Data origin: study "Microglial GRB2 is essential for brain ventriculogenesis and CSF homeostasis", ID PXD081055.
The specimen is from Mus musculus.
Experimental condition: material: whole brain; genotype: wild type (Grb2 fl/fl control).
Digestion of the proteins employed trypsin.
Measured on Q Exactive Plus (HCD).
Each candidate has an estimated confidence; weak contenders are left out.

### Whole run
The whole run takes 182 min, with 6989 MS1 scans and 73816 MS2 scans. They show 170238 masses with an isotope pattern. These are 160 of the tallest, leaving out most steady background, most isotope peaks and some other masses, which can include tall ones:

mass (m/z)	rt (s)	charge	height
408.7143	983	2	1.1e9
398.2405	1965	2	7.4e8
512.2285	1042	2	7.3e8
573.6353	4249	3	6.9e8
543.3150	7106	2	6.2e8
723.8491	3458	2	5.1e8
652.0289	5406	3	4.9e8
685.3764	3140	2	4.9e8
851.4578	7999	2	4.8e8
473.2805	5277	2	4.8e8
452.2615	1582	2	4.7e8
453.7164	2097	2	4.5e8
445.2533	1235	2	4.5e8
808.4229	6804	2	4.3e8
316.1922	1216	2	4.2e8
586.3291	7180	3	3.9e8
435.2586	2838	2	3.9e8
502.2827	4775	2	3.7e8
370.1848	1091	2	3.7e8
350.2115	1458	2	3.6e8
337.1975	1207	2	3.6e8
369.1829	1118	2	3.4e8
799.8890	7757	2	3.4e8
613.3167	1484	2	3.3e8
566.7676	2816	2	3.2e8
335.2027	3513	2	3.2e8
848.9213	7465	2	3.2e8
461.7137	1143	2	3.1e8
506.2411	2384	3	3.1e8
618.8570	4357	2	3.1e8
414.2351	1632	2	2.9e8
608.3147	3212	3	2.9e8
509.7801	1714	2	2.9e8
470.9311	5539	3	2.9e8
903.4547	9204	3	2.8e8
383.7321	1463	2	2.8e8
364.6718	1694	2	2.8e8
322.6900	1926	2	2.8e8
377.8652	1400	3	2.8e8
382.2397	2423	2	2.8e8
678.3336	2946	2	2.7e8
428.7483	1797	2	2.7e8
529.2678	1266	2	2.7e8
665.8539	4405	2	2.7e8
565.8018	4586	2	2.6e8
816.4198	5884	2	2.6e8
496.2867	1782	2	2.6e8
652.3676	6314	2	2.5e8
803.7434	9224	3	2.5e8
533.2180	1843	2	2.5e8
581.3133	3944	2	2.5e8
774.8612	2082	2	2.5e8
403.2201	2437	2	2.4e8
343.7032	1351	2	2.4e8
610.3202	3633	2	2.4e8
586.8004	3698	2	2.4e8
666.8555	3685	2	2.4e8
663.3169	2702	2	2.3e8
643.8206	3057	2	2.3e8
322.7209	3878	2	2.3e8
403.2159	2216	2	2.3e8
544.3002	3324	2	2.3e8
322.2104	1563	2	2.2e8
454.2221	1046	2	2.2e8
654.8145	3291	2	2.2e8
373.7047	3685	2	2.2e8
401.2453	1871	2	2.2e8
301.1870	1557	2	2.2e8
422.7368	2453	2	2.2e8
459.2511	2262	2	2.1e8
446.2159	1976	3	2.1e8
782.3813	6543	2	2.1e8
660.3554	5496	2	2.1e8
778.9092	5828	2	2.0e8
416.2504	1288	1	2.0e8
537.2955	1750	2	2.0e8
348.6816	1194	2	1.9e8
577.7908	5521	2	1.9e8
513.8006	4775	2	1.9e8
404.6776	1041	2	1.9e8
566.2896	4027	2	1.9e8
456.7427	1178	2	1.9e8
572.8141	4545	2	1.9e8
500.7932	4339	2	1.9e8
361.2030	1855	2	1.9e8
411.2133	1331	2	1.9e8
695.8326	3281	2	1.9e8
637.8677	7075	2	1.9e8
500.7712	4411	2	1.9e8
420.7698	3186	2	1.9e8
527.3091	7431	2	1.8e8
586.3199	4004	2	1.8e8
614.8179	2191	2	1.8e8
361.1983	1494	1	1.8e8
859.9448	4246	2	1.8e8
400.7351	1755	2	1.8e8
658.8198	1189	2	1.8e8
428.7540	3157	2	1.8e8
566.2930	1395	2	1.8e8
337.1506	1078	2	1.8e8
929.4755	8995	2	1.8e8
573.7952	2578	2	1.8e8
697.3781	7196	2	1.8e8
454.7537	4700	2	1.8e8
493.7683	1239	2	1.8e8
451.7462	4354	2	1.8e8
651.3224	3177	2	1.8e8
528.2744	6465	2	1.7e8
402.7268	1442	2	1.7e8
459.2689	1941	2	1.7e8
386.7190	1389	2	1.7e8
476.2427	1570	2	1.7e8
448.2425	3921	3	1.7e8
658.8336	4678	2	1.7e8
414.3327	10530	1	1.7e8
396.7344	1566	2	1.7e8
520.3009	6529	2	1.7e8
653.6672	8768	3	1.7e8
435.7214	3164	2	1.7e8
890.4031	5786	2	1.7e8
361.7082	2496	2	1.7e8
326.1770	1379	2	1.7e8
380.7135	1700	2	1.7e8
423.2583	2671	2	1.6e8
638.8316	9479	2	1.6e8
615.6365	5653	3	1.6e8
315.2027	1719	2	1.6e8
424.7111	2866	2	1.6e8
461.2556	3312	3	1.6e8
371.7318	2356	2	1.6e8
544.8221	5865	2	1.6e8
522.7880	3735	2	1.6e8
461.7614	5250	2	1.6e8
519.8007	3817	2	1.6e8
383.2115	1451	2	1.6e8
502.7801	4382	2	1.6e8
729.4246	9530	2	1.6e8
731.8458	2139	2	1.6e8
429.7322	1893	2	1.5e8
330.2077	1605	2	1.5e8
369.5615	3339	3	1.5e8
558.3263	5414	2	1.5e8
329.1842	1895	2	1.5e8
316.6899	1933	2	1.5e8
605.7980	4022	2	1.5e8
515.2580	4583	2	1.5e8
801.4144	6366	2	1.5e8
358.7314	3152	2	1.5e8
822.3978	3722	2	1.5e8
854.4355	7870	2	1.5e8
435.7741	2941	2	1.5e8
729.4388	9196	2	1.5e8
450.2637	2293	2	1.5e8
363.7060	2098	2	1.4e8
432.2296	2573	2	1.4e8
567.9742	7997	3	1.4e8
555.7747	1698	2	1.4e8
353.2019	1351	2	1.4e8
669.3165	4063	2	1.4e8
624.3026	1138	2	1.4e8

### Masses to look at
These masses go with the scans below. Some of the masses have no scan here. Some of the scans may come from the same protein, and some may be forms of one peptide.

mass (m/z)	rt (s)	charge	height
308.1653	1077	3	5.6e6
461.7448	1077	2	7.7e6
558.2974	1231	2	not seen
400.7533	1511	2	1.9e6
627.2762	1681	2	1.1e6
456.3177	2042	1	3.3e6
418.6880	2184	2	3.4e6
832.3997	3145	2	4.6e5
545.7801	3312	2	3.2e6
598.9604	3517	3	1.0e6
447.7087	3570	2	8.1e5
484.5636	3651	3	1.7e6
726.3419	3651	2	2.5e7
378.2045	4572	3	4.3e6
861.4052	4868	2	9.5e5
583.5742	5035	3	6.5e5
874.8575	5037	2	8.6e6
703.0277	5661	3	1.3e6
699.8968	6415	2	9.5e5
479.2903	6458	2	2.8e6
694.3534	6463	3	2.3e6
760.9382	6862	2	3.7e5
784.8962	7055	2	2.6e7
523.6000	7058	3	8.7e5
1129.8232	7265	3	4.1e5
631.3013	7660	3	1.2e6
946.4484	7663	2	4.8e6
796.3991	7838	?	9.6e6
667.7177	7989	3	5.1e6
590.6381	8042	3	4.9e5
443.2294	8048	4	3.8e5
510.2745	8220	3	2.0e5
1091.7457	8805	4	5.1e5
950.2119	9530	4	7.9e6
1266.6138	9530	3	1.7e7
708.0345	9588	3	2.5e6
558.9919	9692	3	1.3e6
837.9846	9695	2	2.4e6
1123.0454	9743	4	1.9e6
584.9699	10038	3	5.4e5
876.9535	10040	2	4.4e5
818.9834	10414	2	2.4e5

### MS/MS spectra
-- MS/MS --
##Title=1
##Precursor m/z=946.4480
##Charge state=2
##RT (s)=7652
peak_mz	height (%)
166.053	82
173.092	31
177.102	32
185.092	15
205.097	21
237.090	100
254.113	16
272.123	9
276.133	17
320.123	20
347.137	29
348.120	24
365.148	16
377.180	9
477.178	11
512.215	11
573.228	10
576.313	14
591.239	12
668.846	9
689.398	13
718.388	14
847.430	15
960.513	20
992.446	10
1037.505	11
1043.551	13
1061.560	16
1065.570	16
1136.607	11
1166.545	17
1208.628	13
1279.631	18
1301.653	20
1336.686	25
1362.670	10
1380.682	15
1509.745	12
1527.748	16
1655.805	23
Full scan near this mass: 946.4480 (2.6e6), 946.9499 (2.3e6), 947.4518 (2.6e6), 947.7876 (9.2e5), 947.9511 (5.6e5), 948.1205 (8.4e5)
Proposed sequence: GFDPSSPVLHELTFQAM[+15.9949]
Estimated probability: 0.99
Fragment assignments:
y2: 237.090
y1: 166.053
a2: 177.102
y2-CH4SO: 173.092
y3-H2O: 347.137
y3-NH3: 348.120
b15: 1655.805
b2: 205.097
b3: 320.123
y11: 1301.653
b12: 1279.631
b11: 1166.545
int(FQ): 276.133
int(PSS-H2O): 254.113
y3: 365.148
b14: 1527.748
b13: 1380.682
int(PS): 185.092
int(PVLHE): 576.313
int(PVLHEL): 689.398
b6: 591.239
b14-H2O: 1509.745
b10: 1037.505
y4: 512.215
y8: 992.446
b13-H2O: 1362.670
b6-H2O: 573.228
int(PSS): 272.123
int(TFQ): 377.180

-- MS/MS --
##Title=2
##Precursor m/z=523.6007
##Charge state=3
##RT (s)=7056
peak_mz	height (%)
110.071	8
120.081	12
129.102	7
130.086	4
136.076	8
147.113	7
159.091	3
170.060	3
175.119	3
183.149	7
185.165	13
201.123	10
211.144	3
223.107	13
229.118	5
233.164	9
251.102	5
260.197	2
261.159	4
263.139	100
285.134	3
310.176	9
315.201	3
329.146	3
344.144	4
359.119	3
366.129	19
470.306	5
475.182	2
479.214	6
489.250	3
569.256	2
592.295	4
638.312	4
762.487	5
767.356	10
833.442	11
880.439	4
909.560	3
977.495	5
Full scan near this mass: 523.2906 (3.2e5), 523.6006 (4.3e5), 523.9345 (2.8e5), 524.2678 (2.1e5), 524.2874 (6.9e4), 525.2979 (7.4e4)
Proposed sequence: SYDLLPIENDVYK
Estimated probability: 0.99
Fragment assignments:
b3: 366.129
a2: 223.107
y6: 767.356
y2: 310.176
immonium Y: 136.076
y1-H2O: 129.102
y1: 147.113
b4: 479.214
b2: 251.102
y8: 977.495
y7: 880.439
y5: 638.312
y1-NH3: 130.086
b5: 592.295
y8 2+: 489.250
int(END): 359.119
int(NDV): 329.146
int(PIEND): 569.256

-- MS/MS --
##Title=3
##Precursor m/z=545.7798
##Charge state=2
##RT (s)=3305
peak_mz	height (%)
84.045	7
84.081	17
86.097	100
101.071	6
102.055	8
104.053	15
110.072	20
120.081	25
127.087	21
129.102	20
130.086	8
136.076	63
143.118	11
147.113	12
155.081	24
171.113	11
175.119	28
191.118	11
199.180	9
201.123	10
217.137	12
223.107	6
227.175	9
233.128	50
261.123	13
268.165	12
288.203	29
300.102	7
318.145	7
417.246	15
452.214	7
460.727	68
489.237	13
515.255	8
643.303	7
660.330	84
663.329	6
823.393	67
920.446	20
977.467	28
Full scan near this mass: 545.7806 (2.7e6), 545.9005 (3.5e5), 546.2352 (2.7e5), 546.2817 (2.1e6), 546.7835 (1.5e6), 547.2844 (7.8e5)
Proposed sequence: LGPYNEELR
Estimated probability: 0.99
Fragment assignments:
immonium L/I: 86.097
y5: 660.330
y7 2+: 460.727
y6: 823.393
immonium Y: 136.076
int(PY-CO): 233.128
y2: 288.203
y8: 977.467
y1: 175.119
int(GP): 155.081
int(GP-CO): 127.087
y7: 920.446
y3: 417.246
int(PY): 261.123
y8 2+: 489.237
b3: 268.165
a2: 143.118
b2: 171.113
immonium E: 102.055
immonium E-H2O: 84.045
y5-NH3: 643.303
y7-NH3 2+: 452.214
int(GPY): 318.145

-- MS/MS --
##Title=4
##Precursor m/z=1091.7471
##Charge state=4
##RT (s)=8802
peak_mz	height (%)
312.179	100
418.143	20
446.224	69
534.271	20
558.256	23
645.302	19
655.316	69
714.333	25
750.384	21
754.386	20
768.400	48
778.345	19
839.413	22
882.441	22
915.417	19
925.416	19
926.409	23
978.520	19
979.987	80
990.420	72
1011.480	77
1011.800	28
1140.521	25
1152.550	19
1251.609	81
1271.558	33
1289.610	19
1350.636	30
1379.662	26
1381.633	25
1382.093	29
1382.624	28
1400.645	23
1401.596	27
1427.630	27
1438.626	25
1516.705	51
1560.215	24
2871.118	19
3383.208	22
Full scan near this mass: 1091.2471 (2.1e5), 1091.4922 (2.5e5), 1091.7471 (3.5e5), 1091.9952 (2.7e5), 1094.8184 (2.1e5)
Proposed sequence: LLC[+57.0215]EQNEEEVSPQLFTFHEAVSQM[+15.9949]VEMEEQVVEDHR with an M+2 precursor
Estimated probability: 0.30
Not ruled out: LLC[+57.0215]EQNEEEVSPQ[+0.9840]LFTFHEAVSQM[+15.9949]VEMEEQVVEDHR with an M+1 precursor (0.15); LLC[+57.0215]EQNEEEVSPQLFTFHEAVSQ[+0.9840]M[+15.9949]VEMEEQVVEDHR with an M+1 precursor (0.10)
A deamidated peptide is hard to tell from a heavier isotope of the unmodified one.
Fragment assignments under the best match:
y2: 312.179
y8: 1011.480
y5: 655.316
y10: 1271.558
y11-H2O: 1382.624
y9: 1140.521
y7: 882.441
y6: 754.386

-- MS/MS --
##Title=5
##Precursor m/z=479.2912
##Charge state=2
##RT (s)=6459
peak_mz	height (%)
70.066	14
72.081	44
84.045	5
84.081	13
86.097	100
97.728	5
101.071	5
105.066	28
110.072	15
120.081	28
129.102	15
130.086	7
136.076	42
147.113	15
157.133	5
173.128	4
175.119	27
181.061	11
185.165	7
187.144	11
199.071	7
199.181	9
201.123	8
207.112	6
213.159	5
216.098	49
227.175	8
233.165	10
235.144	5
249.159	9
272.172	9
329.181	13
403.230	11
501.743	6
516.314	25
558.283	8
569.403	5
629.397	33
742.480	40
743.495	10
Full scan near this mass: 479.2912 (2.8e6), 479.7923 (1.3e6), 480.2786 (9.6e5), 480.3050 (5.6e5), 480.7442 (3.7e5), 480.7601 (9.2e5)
Proposed sequence: SQLLILDR
Estimated probability: 0.90
Not ruled out: SQLLIIDR (0.05)
These differ only by I and L, which have the same mass.
Fragment assignments under the best match:
immonium L/I: 86.097
b2: 216.098
y6: 742.480
y5: 629.397
y1: 175.119
y4: 516.314
b3: 329.181
y3: 403.230
int(LL-CO): 199.181
int(LL): 227.175
b2-NH3: 199.071
immonium Q-NH3: 84.045
immonium Q: 101.071

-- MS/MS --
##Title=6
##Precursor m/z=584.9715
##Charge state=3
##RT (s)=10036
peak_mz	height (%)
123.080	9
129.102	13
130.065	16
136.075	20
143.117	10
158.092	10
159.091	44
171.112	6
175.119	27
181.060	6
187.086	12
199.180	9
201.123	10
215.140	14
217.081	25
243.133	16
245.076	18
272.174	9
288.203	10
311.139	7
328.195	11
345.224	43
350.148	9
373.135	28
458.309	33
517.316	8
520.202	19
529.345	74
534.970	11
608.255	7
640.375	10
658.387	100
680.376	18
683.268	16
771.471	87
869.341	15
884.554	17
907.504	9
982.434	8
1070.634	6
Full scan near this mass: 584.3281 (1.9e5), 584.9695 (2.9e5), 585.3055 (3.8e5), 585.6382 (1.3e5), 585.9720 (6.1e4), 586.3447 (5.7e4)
Proposed sequence: DEQFYWIIEALGIR
Estimated probability: 0.99
Fragment assignments:
y6: 658.387
y7: 771.471
y5: 529.345
immonium W: 159.091
y3: 345.224
y4: 458.309
b3: 373.135
y1: 175.119
a2: 217.081
immonium Y: 136.075
b4: 520.202
b2: 245.076
y8: 884.554
b5: 683.268
int(IE): 243.133
b6: 869.341
int(IE-CO): 215.140
y3-NH3: 328.195
int(LG-CO): 143.117
y1-NH3: 158.092
y2: 288.203
y6-H2O: 640.375
int(YW): 350.148
b7: 982.434
int(FY): 311.139
y9: 1070.634
int(LG): 171.112

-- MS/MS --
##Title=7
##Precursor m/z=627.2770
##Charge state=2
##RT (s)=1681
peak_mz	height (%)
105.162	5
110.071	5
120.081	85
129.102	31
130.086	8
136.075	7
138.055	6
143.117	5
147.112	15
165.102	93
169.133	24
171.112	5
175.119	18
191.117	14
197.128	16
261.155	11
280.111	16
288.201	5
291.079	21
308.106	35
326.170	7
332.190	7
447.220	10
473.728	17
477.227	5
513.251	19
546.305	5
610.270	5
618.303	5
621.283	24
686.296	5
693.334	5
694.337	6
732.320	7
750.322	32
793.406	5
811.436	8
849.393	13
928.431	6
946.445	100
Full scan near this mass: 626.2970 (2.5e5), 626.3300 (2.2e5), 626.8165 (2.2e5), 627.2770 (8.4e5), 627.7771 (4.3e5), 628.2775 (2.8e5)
Proposed sequence: FC[+57.0215]PVEGSSENK
Estimated probability: 0.99
Fragment assignments:
y9: 946.445
immonium F: 120.081
b2: 308.106
y7: 750.322
y1-H2O: 129.102
int(PV-CO): 169.133
y6: 621.283
y9 2+: 473.728
int(PV): 197.128
a2: 280.111
y1: 147.112
y8: 849.393
y2: 261.155
y1-NH3: 130.086
int(PVE): 326.170
y7-H2O: 732.320
y9-H2O: 928.431
y4: 477.227

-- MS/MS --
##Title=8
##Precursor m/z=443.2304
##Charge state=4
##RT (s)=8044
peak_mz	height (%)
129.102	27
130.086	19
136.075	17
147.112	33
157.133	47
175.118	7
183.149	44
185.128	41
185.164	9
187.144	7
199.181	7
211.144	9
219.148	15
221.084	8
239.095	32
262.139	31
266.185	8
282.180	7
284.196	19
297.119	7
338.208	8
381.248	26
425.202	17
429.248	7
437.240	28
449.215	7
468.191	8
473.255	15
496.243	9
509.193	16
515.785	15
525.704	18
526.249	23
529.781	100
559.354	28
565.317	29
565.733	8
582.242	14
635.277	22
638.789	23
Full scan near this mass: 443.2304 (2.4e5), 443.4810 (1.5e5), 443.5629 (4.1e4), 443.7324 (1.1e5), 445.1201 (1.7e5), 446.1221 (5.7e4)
Proposed sequence: AIVPILLDANVSTYDK and a calcium ion in place of two protons (+37.947 Da), position not fixed by the fragments
Estimated probability: 0.90
Fragment assignments:
a2: 157.133
int(PI-CO): 183.149
b2: 185.128
y1: 147.112
y2: 262.139
y1-H2O: 129.102
b4: 381.248
y11 2+: 638.789
y4: 526.249
b3: 284.196
y1-NH3: 130.086
y9 2+: 525.704
y3: 425.202
immonium Y: 136.075
y10 2+: 582.242
int(PI): 211.144
b3-H2O: 266.185
y8 2+: 449.215

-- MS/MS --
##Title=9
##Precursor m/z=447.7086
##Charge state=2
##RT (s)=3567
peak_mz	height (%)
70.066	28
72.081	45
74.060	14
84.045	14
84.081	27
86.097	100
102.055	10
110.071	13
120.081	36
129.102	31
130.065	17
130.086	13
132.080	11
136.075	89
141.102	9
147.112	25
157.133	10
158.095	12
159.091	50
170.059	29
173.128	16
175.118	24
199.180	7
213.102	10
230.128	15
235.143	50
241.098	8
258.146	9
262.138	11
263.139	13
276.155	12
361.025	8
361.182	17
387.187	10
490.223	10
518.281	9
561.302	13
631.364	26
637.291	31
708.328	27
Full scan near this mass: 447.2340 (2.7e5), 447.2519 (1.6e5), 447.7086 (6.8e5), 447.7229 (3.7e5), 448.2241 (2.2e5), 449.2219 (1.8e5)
Proposed sequence: WAFEGER
Estimated probability: 0.99
Fragment assignments:
immonium W: 159.091
immonium F: 120.081
y5: 637.291
y6: 708.328
y1: 175.118
y3: 361.182
a2: 230.128
immonium E-H2O: 84.045
y4: 490.223
immonium E: 102.055

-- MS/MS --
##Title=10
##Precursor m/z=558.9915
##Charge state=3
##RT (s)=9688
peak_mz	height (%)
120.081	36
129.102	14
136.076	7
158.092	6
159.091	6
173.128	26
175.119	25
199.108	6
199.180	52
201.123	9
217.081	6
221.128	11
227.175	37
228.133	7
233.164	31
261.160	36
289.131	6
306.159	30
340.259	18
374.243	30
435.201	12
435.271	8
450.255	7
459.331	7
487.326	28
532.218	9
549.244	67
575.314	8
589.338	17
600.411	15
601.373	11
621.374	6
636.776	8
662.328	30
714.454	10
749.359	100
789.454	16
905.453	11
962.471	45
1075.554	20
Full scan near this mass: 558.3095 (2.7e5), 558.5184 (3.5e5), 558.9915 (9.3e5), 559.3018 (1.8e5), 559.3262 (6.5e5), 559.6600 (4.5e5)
Proposed sequence: LIIFILGGVSLNEMR
Estimated probability: 0.99
Fragment assignments:
y6: 749.359
y4: 549.244
a2: 199.180
y9: 962.471
b2: 227.175
int(IF): 261.160
immonium F: 120.081
int(IF-CO): 233.164
y5: 662.328
y2: 306.159
int(IIF): 374.243
b4: 487.326
int(SL-CO): 173.128
y1: 175.119
y10: 1075.554
b3: 340.259
b5: 600.411
y3: 435.201
y8: 905.453
y4-NH3: 532.218
int(SL): 201.123
a4: 459.331
int(LN): 228.133
y1-NH3: 158.092
y2-NH3: 289.131

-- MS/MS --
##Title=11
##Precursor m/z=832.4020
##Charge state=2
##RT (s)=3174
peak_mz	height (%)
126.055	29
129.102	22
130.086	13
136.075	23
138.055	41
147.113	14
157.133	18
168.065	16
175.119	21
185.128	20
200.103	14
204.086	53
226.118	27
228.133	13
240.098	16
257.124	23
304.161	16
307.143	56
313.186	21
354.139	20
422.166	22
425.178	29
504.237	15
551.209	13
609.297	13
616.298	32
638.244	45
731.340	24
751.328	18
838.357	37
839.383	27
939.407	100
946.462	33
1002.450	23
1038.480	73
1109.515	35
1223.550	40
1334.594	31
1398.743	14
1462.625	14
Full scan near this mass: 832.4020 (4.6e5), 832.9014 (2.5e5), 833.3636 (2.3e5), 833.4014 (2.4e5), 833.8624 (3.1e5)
Proposed sequence: LAQQNAVTSLSEDC[+57.0215]K
Estimated probability: 0.99
Fragment assignments:
y8: 939.407
y9: 1038.480
y2: 307.143
y5: 638.244
y11: 1223.550
y7: 838.357
y10: 1109.515
y12-NH3: 1334.594
y13-H2O 2+: 731.340
int(QQ): 257.124
y3: 422.166
y1-H2O: 129.102
b3: 313.186
b2: 185.128
y6: 751.328
a2: 157.133
y1: 147.113
int(AQ): 200.103
y4: 551.209
b6-NH3: 609.297
y1-NH3: 130.086

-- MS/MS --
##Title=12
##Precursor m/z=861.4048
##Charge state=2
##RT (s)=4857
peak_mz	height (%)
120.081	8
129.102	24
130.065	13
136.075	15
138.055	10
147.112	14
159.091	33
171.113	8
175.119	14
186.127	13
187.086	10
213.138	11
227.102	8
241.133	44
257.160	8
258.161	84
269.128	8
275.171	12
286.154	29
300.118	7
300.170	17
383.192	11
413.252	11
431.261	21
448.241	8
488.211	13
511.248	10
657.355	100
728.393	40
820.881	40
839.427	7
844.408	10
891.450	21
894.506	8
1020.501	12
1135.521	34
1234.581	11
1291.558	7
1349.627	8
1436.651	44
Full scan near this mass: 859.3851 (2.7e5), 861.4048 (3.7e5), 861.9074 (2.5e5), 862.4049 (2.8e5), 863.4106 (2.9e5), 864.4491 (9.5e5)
Proposed sequence: WVSDVDEYAPEGVQK
Estimated probability: 0.99
Fragment assignments:
y6: 657.355
a2: 258.161
y13: 1436.651
y7: 728.393
y10: 1135.521
immonium W: 159.091
b2: 286.154
y1-H2O: 129.102
y8: 891.450
y4: 431.261
immonium Y: 136.075
y1: 147.112
b4: 488.211
y2: 275.171
y9: 1020.501
y11: 1234.581
y4-H2O: 413.252
int(PEGV): 383.192
int(PEGVQ): 511.248
y12: 1349.627
int(PE): 227.102
y2-H2O: 257.160
b11: 1291.558

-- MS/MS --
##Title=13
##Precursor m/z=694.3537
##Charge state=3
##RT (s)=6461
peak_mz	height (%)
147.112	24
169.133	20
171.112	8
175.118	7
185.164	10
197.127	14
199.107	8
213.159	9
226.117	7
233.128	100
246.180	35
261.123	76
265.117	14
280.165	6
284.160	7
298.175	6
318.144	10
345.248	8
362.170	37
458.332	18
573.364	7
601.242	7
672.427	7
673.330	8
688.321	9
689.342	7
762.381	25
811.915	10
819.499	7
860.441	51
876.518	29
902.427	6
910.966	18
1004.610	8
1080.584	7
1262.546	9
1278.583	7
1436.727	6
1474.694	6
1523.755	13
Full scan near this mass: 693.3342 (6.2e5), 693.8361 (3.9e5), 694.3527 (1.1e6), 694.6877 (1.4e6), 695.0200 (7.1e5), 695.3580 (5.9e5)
Proposed sequence: PYTPVSSDDDKGFVDLVVK
Estimated probability: 0.99
Fragment assignments:
a2: 233.128
b2: 261.123
y16 2+: 860.441
b3: 362.170
y2: 246.180
y8: 876.518
y14 2+: 762.381
y1: 147.112
int(PV-CO): 169.133
y4: 458.332
y17 2+: 910.966
int(PV): 197.127
int(YT): 265.117
y14: 1523.755
y15 2+: 811.915
int(LV-CO): 185.164
int(LV): 213.159
b12: 1262.546
y3: 345.248
y9: 1004.610
int(TP-CO): 171.112
int(TP): 199.107
int(PVS): 284.160
y5: 573.364
y6: 672.427
int(PVSSDD): 601.242
y7: 819.499
y13: 1436.727
int(TPV-H2O): 280.165
int(TPV): 298.175

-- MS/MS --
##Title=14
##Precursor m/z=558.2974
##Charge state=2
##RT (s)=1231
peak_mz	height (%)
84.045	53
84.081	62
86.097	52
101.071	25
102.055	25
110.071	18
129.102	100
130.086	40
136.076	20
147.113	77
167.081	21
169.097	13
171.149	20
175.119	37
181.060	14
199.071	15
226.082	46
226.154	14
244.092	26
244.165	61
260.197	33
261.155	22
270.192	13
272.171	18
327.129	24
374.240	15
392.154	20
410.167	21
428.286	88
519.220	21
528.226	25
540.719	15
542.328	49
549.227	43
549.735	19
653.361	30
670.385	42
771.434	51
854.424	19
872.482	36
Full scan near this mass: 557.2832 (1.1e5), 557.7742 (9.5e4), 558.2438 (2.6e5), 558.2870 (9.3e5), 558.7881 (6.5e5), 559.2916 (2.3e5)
Proposed sequence: QMQENLKPK
Estimated probability: 0.75
Not ruled out: TSGLRPMEPK (0.05)
The fragments do not clearly separate these candidates.
Fragment assignments under the best match:
y1-H2O: 129.102
y1: 147.113
immonium K-NH3: 84.081
y2: 244.165
immonium E-H2O: 84.045
immonium L/I: 86.097
y1-NH3: 130.086
immonium E: 102.055
a1: 101.071
b7-H2O: 854.424
y2-H2O: 226.154

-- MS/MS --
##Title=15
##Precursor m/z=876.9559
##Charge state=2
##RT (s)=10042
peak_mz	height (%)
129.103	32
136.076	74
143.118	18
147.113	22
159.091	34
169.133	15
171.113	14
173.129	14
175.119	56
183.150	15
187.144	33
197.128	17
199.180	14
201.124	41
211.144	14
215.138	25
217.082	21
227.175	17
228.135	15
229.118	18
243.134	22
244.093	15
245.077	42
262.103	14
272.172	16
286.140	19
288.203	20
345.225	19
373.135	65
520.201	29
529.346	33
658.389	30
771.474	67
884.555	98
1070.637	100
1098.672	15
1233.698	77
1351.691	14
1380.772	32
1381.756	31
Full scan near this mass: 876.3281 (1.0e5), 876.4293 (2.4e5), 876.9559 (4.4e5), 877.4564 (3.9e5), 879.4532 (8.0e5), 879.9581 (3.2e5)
The same neutral mass as scan 6, at another charge and at about the same time. Shared peaks include that scan's y1, y2, y3, y5, y6, y7, y8 and y9.
Proposed sequence: DEQFYWIIEALGIR
Estimated probability: 0.99
Fragment assignments:
y9: 1070.637
y8: 884.555
y10: 1233.698
immonium Y: 136.076
y7: 771.474
b3: 373.135
y1: 175.119
b2: 245.077
immonium W: 159.091
y5: 529.346
y11: 1380.772
y6: 658.389
b4: 520.201
int(IE-CO): 215.138
int(IE): 243.134
a2: 217.082
y2: 288.203
y3: 345.225
int(LG-CO): 143.118
int(II): 227.175
int(LG): 171.113
int(II-CO): 199.180

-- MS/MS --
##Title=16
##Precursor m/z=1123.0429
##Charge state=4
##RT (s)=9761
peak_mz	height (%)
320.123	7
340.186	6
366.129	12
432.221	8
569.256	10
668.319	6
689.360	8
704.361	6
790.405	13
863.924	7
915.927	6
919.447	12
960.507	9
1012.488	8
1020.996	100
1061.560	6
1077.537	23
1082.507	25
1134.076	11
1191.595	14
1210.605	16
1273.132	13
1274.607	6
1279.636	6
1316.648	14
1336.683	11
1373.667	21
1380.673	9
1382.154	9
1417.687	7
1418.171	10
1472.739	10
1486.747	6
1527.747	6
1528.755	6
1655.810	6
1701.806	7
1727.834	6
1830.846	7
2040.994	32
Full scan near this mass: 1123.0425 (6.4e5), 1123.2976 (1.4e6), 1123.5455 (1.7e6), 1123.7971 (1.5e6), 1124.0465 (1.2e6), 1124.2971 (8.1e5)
Compared with scan 1, the neutral mass is about 2597.26 Da heavier. Recurring here: that scan's b3, b12, b13, b14 and b15.
Proposed sequence: GFDPSSPVLHELTFQAMSYDLLPIENDVYKYETSGIGEAR
Estimated probability: 0.99
Fragment assignments:
y18 2+: 1020.996
y18: 2040.994
y10: 1082.507
y19 2+: 1077.537
y12: 1373.667
y11: 1210.605
y21 2+: 1191.595
y23 2+: 1316.648
y8: 790.405
y22 2+: 1273.132
y9: 919.447
int(SYD): 366.129
y20 2+: 1134.076
y13: 1472.739
int(PIEND): 569.256
y24 2+: 1382.154
b13: 1380.673
y18-NH3 2+: 1012.488
y7: 689.360
y4: 432.221
y15: 1701.806
b3: 320.123
y25 2+: 1417.687
b16 2+: 863.924
y16: 1830.846
b15: 1655.810
b12: 1279.636
b14 isotope: 1528.755
int(PIE): 340.186
y16 2+: 915.927
b14: 1527.747
int(PIENDV): 668.319

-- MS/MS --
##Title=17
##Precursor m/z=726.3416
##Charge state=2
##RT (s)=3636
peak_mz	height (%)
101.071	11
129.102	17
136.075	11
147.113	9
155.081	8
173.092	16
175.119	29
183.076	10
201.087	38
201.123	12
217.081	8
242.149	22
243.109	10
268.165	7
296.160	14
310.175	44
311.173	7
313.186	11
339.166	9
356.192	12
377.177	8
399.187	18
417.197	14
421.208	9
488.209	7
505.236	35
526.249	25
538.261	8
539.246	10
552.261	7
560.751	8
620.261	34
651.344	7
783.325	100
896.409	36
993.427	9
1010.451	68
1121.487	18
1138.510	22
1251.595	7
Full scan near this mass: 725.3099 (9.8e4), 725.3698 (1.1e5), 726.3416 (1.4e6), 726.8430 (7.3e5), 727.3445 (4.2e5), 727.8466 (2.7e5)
Proposed sequence: EALQNIYDQSDR
Estimated probability: 0.99
Fragment assignments:
y6: 783.325
y8: 1010.451
b2: 201.087
y7: 896.409
y4: 505.236
y5: 620.261
y1: 175.119
y9: 1138.510
int(LQ): 242.149
y9-NH3: 1121.487
a2: 173.092
b3-H2O: 296.160
int(LQN): 356.192
immonium Q: 101.071
int(ALQ): 313.186
immonium Y: 136.075
b2-H2O: 183.076
int(QN): 243.109
b5-NH3: 539.246
y8-NH3: 993.427
b5-H2O: 538.261
y3: 377.177
y9-H2O 2+: 560.751
y10: 1251.595
y4-NH3: 488.209
b6-H2O: 651.344

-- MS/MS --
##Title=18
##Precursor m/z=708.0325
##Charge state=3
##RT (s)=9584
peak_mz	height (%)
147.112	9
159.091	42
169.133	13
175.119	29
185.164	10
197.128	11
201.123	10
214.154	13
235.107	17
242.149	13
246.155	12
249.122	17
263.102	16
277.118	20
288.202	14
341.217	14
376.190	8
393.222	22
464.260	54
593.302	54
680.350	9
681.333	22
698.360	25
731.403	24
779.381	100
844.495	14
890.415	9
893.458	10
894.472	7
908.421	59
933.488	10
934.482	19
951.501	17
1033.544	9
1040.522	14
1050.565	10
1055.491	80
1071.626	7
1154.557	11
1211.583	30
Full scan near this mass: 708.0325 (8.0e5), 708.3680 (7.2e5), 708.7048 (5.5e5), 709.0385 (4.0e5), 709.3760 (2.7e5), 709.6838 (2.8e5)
Proposed sequence: no peptide assigned

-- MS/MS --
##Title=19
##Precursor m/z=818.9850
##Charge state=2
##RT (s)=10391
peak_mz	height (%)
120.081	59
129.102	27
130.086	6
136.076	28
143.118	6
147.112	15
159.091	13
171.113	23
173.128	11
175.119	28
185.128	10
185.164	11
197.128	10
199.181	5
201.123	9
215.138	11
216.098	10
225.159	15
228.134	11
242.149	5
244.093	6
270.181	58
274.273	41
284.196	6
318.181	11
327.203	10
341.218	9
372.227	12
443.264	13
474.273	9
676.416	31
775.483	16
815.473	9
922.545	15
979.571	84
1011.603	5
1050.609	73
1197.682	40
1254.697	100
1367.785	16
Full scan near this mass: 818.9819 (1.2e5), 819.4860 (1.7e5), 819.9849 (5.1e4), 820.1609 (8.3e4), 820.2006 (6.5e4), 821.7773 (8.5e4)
Proposed sequence: LGVIGFAGFVGLLFAR
Estimated probability: 0.99
Fragment assignments:
y12: 1254.697
y9: 979.571
y10: 1050.609
immonium F: 120.081
b3: 270.181
y11: 1197.682
y6: 676.416
y1: 175.119
b2: 171.113
y13: 1367.785
y7: 775.483
y8: 922.545
int(IGF): 318.181
int(GVIG): 327.203
a2: 143.118
int(GLL): 284.196

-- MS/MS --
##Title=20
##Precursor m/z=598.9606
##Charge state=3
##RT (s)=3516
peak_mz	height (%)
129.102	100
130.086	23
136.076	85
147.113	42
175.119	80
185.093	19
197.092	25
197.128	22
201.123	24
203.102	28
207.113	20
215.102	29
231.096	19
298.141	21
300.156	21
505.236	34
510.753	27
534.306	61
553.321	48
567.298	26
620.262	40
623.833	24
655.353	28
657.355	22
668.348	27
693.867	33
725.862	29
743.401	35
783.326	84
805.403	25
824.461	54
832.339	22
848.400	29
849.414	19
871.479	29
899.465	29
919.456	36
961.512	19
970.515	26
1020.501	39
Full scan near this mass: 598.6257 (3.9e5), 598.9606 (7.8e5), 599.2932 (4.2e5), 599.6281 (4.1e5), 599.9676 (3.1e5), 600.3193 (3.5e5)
Against scan 17, this peptide measures about 343.19 Da heavier. The peaks in common include scan 17's y1, y4, y5 and y6.
Proposed sequence: ASGKEALQNIYDQSDR
Estimated probability: 0.90
Fragment assignments:
immonium Y: 136.076
y6: 783.326
y1: 175.119
y5: 620.262
y4: 505.236
b9: 899.465
b7: 657.355

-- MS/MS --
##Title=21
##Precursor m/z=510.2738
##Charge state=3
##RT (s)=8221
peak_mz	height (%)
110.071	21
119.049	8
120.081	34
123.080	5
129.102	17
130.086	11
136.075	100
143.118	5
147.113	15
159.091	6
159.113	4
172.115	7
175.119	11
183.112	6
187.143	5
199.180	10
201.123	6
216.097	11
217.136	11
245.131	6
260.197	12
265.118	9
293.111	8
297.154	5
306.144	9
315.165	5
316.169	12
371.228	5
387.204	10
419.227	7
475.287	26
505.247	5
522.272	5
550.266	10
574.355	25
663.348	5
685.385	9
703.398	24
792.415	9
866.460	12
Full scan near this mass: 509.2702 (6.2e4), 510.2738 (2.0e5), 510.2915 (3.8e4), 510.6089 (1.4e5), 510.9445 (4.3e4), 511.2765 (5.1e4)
Proposed sequence: MLAAYLYEVSQLK
Estimated probability: 0.99
Fragment assignments:
immonium Y: 136.075
y4: 475.287
y5: 574.355
y6: 703.398
y1-H2O: 129.102
y1: 147.113
y7: 866.460
y2: 260.197
b3: 316.169
int(SQ): 216.097
a2: 217.136
y1-NH3: 130.086
b4: 387.204
b5: 550.266
int(AAY): 306.144
y6-H2O: 685.385
int(YE-CO): 265.118
int(YE): 293.111
int(LAAY): 419.227
b2: 245.131
a5: 522.272
y3-NH3: 371.228
b6: 663.348
int(VSQ-H2O): 297.154
int(VSQ): 315.165

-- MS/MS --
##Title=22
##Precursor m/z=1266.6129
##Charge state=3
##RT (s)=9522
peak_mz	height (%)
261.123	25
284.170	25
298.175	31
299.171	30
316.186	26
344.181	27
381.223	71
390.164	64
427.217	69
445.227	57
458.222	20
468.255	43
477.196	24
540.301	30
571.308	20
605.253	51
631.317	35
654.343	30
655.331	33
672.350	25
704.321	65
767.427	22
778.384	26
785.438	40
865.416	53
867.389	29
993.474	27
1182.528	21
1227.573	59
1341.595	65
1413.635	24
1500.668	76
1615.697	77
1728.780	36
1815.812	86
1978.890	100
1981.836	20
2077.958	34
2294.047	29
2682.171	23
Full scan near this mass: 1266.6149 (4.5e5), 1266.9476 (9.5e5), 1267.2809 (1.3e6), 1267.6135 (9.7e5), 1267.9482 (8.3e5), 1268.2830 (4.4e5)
Proposed sequence: TLTEINIAFLPYESQVYSLDSADSFQSFYSPHK
Estimated probability: 0.99
Fragment assignments:
y16: 1815.812
y14: 1615.697
y13: 1500.668
y3: 381.223
b4-H2O: 427.217
y23 2+: 1341.595
int(PYESQV): 704.321
int(PYE): 390.164
y10: 1227.573
b4: 445.227
y7: 865.416
int(PYESQ): 605.253
y4: 468.255
b7: 785.438
y15: 1728.780
y5: 631.317
y18: 2077.958
b6-NH3: 655.331
b3-H2O: 298.175
int(NIA): 299.171
b6-H2O: 654.343
b5-H2O: 540.301
int(LTE): 344.181
y8: 993.474
b3: 316.186
y6: 778.384
y2: 284.170
b6: 672.350
int(PY): 261.123
y12: 1413.635
int(PYES): 477.196
y23: 2682.171
b7-H2O: 767.427
int(TEIN): 458.222

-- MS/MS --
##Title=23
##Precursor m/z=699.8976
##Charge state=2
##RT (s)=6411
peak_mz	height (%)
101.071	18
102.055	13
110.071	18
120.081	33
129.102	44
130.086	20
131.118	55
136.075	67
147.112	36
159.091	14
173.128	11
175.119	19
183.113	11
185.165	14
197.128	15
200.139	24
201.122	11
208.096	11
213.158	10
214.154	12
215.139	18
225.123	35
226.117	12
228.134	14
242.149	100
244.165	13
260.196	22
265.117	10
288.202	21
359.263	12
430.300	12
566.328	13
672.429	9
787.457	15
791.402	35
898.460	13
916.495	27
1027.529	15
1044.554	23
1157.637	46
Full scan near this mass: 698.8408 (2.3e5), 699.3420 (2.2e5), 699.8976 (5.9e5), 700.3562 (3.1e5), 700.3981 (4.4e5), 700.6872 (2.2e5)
Proposed sequence: LQLQEDELAVLK
Estimated probability: 0.99
Fragment assignments:
b2: 242.149
y10: 1157.637
y1-H2O: 129.102
y1: 147.112
b2-NH3: 225.123
y8: 916.495
y9: 1044.554
y2: 260.196
y1-NH3: 130.086
immonium Q: 101.071
y7: 787.457
y9-NH3: 1027.529
int(VL-CO): 185.165
immonium E: 102.055
a2: 214.154
y4: 430.300
y3: 359.263
int(VL): 213.158
y6: 672.429

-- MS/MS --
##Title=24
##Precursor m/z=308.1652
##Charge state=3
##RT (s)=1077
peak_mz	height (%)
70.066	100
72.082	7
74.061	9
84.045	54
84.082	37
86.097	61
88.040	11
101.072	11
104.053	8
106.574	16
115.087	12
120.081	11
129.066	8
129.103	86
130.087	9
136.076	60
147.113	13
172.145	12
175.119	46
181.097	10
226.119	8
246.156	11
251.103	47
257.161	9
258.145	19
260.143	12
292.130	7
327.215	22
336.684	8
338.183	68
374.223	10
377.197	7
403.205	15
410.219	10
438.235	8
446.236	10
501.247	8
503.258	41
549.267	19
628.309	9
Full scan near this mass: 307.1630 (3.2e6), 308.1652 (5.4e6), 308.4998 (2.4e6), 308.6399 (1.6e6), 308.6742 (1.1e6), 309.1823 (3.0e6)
Proposed sequence: KMPQYQK
Estimated probability: 0.90
Fragment assignments:
immonium P: 70.066
y1-H2O: 129.103
immonium Y: 136.076
immonium Q-NH3: 84.045
immonium K-NH3: 84.082
y2-NH3: 258.145
y4-NH3: 549.267
y1: 147.113
b2: 260.143
immonium Q: 101.072
y1-NH3: 130.087
y1 2+: 74.061
y2-H2O: 257.161
y3: 438.235
immonium M: 104.053

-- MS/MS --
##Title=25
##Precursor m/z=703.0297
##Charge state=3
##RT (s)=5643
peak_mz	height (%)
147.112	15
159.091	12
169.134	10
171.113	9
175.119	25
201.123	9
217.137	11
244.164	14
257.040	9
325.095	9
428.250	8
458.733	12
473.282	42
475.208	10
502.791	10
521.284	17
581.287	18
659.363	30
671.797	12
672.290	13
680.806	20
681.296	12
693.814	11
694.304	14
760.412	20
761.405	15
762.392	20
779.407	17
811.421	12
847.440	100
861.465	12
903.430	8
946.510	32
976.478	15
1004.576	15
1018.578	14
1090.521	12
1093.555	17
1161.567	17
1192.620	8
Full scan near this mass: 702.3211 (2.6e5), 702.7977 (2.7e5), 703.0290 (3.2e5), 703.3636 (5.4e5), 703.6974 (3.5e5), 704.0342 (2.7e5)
Proposed sequence: VIHGNPSGVDNAVSTWGGALR
Estimated probability: 0.99
Fragment assignments:
y8: 847.440
y5: 473.282
y9: 946.510
y6: 659.363
y1: 175.119
b8: 762.392
y7: 760.412
b12 2+: 581.287
b12: 1161.567
b5: 521.284
b10: 976.478
b11: 1090.521
b9: 861.465
immonium W: 159.091
int(AV): 171.113

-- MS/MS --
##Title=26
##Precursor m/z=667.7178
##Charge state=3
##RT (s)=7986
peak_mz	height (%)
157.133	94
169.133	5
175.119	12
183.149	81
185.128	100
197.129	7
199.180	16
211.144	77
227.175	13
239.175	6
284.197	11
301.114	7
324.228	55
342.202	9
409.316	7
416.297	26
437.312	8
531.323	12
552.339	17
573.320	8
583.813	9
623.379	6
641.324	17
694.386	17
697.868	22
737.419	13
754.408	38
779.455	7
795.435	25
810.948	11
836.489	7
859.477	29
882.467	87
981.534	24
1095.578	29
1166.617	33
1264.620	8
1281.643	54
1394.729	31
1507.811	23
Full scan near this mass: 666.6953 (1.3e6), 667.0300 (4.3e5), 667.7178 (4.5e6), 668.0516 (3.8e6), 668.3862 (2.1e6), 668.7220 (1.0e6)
Compared with scan 8, this peptide measures about 231.24 Da heavier. Recurring here: scan 8's b2 and b3. Moved by the same mass, divided by the ion's charge: scan 8's y9 2+ to 641.324 (y11 2+ here), y10 2+ to 697.868 (y12 2+ here), y11 2+ to 754.408 (y13 2+ here).
Proposed sequence: AIVPILLDANVSTYDKIR
Estimated probability: 0.99
Fragment assignments:
b2: 185.128
a2: 157.133
y7: 882.467
int(PI-CO): 183.149
int(PI): 211.144
int(PIL): 324.228
y11: 1281.643
y13 2+: 754.408
y10: 1166.617
y12: 1394.729
y9: 1095.578
y15 2+: 859.477
y3: 416.297
y6: 795.435
y8: 981.534
y13: 1507.811
y12 2+: 697.868
int(PILLD): 552.339
y5: 694.386
y11 2+: 641.324
int(IL-CO): 199.180
int(IL): 227.175
y1: 175.119
y4: 531.323
y14 2+: 810.948
b3: 284.197
int(LLD): 342.202
y10 2+: 583.813
int(PILL): 437.312
y11-NH3: 1264.620
y15 3+: 573.320
int(DAN): 301.114
int(VP): 197.129
int(PILLDA): 623.379
int(VP-CO): 169.133

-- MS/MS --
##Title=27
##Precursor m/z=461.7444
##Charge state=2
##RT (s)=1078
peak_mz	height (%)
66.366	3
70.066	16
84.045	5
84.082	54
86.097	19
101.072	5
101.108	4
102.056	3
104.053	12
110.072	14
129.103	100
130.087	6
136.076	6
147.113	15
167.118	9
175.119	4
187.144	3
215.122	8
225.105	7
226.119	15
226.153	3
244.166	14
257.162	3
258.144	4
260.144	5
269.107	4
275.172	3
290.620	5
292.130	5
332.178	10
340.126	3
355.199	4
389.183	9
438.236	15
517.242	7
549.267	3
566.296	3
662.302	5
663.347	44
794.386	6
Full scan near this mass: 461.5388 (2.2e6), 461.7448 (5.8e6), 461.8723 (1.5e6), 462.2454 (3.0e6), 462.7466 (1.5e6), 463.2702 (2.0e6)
The same neutral mass as scan 24, at another charge and at about the same time. Recurring here: that scan's b2, y1 and y3.
Proposed sequence: KMPQYQK
Estimated probability: 0.99
Fragment assignments:
y1-H2O: 129.103
immonium K-NH3: 84.082
y5: 663.347
immonium P: 70.066
y3: 438.236
y1: 147.113
immonium M: 104.053
y5 2+: 332.178
y6-NH3 2+: 389.183
int(PQYQ): 517.242
y1-NH3: 130.087
immonium Y: 136.076
y6: 794.386
immonium Q: 101.072
immonium Q-NH3: 84.045
b2: 260.144
a1: 101.108
y2-NH3: 258.144
y2: 275.172
y4: 566.296
y2-H2O: 257.162
y4-NH3: 549.267

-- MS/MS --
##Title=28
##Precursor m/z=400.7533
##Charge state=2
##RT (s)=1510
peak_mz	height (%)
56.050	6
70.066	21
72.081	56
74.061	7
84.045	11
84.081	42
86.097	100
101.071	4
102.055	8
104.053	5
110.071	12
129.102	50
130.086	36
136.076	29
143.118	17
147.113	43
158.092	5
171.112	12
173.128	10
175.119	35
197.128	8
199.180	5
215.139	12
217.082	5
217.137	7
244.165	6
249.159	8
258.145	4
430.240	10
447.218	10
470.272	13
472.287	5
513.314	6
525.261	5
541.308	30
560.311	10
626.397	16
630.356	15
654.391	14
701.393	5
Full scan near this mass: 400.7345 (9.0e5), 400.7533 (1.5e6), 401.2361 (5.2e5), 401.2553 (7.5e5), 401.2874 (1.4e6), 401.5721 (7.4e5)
Proposed sequence: LSRSPLK
Estimated probability: 0.60
Fragment assignments:
immonium L/I: 86.097
y1-H2O: 129.102
y1: 147.113
immonium K-NH3: 84.081
y1-NH3: 130.086
b5: 541.308
immonium P: 70.066
a6: 626.397
b6: 654.391
a2: 173.128
a5: 513.314

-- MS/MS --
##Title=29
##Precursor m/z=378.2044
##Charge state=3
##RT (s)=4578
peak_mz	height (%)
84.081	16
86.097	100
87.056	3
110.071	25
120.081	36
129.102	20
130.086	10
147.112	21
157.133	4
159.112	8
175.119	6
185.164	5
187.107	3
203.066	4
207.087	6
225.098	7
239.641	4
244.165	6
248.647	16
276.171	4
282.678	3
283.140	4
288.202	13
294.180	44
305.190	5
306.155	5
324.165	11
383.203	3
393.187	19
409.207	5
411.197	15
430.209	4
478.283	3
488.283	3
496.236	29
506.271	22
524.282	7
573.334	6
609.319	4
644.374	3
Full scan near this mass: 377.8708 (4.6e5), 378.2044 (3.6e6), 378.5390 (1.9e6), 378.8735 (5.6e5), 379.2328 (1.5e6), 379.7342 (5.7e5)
Proposed sequence: SVHSLISDFK
Estimated probability: 0.99
Fragment assignments:
immonium L/I: 86.097
y2: 294.180
immonium F: 120.081
y4: 496.236
immonium H: 110.071
b5-H2O: 506.271
y1: 147.112
y1-H2O: 129.102
b4-H2O: 393.187
immonium K-NH3: 84.081
b4: 411.197
b3: 324.165
y1-NH3: 130.086
a2: 159.112
int(HS): 225.098
b5: 524.282
int(HS-H2O): 207.087
y3: 409.207
b3-H2O: 306.155
y5: 609.319
y2-H2O: 276.171
int(SD): 203.066
b2: 187.107
a4: 383.203

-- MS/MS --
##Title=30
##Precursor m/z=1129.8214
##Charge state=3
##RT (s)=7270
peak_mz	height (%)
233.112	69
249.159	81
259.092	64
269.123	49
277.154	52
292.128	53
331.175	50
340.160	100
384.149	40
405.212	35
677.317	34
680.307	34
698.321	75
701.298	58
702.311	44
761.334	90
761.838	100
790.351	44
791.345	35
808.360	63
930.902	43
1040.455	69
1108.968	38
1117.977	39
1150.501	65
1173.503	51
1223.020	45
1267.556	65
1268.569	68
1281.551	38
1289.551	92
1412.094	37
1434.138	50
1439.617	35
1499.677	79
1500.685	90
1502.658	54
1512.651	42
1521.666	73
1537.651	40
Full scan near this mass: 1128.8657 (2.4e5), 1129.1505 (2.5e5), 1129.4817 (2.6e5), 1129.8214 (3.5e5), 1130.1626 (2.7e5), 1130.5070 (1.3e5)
Proposed sequence: GMATC[+57.0215]FAYGQTGSGKTHTMGGDFSGKNQDC[+57.0215]SK with an M+1 precursor
Estimated probability: 0.50
Not ruled out: YQSVSNAC[+57.0215]VHSVM[+15.9949]HSHTDVC[+57.0215]FTEENTALF with an M+1 precursor (0.05)
The fragments do not clearly separate these candidates.
Fragment assignments under the best match:
y11-H2O isotope: 1268.569
y11-H2O: 1267.556
y22 2+: 1150.501
b23-H2O 2+: 1173.503
y14-H2O: 1512.651
b22 2+: 1108.968
b28 2+: 1439.617

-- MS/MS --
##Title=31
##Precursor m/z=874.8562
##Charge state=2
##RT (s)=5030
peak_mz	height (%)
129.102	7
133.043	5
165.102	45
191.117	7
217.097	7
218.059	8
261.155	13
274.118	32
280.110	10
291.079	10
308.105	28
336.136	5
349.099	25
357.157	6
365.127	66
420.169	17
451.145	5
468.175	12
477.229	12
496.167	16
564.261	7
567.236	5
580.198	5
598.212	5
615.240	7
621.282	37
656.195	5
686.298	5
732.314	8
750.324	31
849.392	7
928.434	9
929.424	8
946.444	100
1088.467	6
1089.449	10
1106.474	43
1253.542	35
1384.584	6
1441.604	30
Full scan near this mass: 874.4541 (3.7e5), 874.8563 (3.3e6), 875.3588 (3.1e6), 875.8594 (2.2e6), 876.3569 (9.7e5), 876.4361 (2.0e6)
Against scan 7, the neutral mass is about 495.16 Da heavier. The peaks in common include scan 7's b2, y2, y4, y6, y7, y8 and y9.
Proposed sequence: FC[+57.0215]GMFC[+57.0215]PVEGSSENK
Estimated probability: 0.99
Fragment assignments:
y9: 946.444
b3: 365.127
y10: 1106.474
y6: 621.282
y11: 1253.542
y7: 750.324
y13: 1441.604
b2: 308.105
int(C[+57.0215]GM): 349.099
b4: 496.167
y2: 261.155
a4: 468.175
y4: 477.229
a2: 280.110
y10-NH3: 1089.449
y9-H2O: 928.434
y9-NH3: 929.424
int(C[+57.0215]G): 218.059
y7-H2O: 732.314
y5: 564.261
y1-H2O: 129.102
y8: 849.392
int(C[+57.0215]PV): 357.157
y10-H2O: 1088.467
y12: 1384.584
int(GMF): 336.136
immonium C(cam): 133.043

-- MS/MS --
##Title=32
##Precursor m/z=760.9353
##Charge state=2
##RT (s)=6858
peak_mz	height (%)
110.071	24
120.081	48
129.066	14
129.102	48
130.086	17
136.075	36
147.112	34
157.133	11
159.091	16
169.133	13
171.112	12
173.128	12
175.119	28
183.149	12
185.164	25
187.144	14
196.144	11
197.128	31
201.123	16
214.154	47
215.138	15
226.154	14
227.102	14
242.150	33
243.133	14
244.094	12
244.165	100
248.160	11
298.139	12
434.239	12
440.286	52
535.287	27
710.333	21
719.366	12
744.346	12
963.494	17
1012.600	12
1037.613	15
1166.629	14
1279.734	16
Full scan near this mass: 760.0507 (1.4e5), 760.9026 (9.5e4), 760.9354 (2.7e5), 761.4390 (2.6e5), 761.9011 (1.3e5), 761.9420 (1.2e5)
Proposed sequence: QILENELQIPVPK
Estimated probability: 0.99
Fragment assignments:
y2: 244.165
y4: 440.286
y1-H2O: 129.102
a2: 214.154
y1: 147.112
b2: 242.150
b6-NH3: 710.333
y1-NH3: 130.086
y2-H2O: 226.154
y10: 1166.629

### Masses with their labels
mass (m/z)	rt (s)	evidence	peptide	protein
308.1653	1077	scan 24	KMPQYQK	Stxbp1 (or a close relative)
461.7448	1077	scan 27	KMPQYQK	Stxbp1 (or a close relative)
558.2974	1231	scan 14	QMQENLKPK (uncertain)	Ptk2b, if the peptide is right
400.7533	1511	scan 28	LSRSPLK (uncertain)	-
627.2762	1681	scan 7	FC[+57.0215]PVEGSSENK	Dpysl2
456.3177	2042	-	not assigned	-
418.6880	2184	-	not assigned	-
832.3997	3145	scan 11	LAQQNAVTSLSEDC[+57.0215]K	Ptk2b
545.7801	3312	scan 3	LGPYNEELR	Tbcb
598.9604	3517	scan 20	ASGKEALQNIYDQSDR	Dpysl2
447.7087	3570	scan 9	WAFEGER	Mvk
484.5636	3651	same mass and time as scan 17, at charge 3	EALQNIYDQSDR	Dpysl2
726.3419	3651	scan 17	EALQNIYDQSDR	Dpysl2
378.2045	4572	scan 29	SVHSLISDFK	Stxbp1
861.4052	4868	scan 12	WVSDVDEYAPEGVQK	Rab15
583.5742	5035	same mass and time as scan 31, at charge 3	FC[+57.0215]GMFC[+57.0215]PVEGSSENK	Dpysl2
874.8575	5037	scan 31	FC[+57.0215]GMFC[+57.0215]PVEGSSENK	Dpysl2
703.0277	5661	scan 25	VIHGNPSGVDNAVSTWGGALR	Mvk
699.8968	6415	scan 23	LQLQEDELAVLK	Eml2
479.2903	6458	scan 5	SQLLILDR	Stxbp1 (or a close relative)
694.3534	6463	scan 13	PYTPVSSDDDKGFVDLVVK	Cyb5r3
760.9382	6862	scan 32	QILENELQIPVPK	Faf1
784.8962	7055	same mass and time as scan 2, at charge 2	SYDLLPIENDVYK	Stxbp1
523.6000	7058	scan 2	SYDLLPIENDVYK	Stxbp1
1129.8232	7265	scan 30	GMATC[+57.0215]FAYGQTGSGKTHTMGGDFSGKNQDC[+57.0215]SK with an M+1 precursor (uncertain)	Kif2a, if the peptide is right
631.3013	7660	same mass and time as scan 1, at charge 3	GFDPSSPVLHELTFQAM[+15.9949]	Stxbp1
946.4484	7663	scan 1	GFDPSSPVLHELTFQAM[+15.9949]	Stxbp1
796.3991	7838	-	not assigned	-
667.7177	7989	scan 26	AIVPILLDANVSTYDKIR	Stxbp1
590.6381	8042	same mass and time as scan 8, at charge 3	AIVPILLDANVSTYDK plus a calcium ion in place of two protons (+37.947 Da), site not determined	Stxbp1
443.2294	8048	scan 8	AIVPILLDANVSTYDK, carrying a calcium ion in place of two protons (+37.947 Da) at an undetermined site	Stxbp1
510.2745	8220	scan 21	MLAAYLYEVSQLK	Cndp2
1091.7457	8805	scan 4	LLC[+57.0215]EQNEEEVSPQLFTFHEAVSQM[+15.9949]VEMEEQVVEDHR with an M+2 precursor (only a guess)	Kif2a, if the peptide is right
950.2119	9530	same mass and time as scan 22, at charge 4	TLTEINIAFLPYESQVYSLDSADSFQSFYSPHK	Stxbp1
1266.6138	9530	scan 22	TLTEINIAFLPYESQVYSLDSADSFQSFYSPHK	Stxbp1
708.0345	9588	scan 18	not assigned	-
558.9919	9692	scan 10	LIIFILGGVSLNEMR	Stxbp1
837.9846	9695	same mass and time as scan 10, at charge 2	LIIFILGGVSLNEMR	Stxbp1
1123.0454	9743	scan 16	GFDPSSPVLHELTFQAMSYDLLPIENDVYKYETSGIGEAR	Stxbp1
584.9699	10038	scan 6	DEQFYWIIEALGIR	Eprs1
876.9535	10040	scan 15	DEQFYWIIEALGIR	Eprs1
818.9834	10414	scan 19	LGVIGFAGFVGLLFAR	Apoo

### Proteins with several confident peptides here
- Scans 1, 2, 5, 8, 10, 16, 22, 24, 26, 27 and 29: 10 peptides of Syntaxin-binding protein 1 (Stxbp1, O08599). These scans cover residues 83-92, 129-161, 228-275, 333-339, 389-406 and 537-551 of its 594 residues. 2 of the peptides could also come from a close relative.
- Scans 7, 17, 20 and 31: 4 peptides of Dihydropyrimidinase-related protein 2 (Dpysl2, A0AAQ4VMY7). These scans cover residues 34-48 and 102-117 of its 673 residues.
- Scans 9 and 25: 2 peptides of Mevalonate kinase (Mvk, Q9R008). These scans cover residues 188-215 of its 395 residues.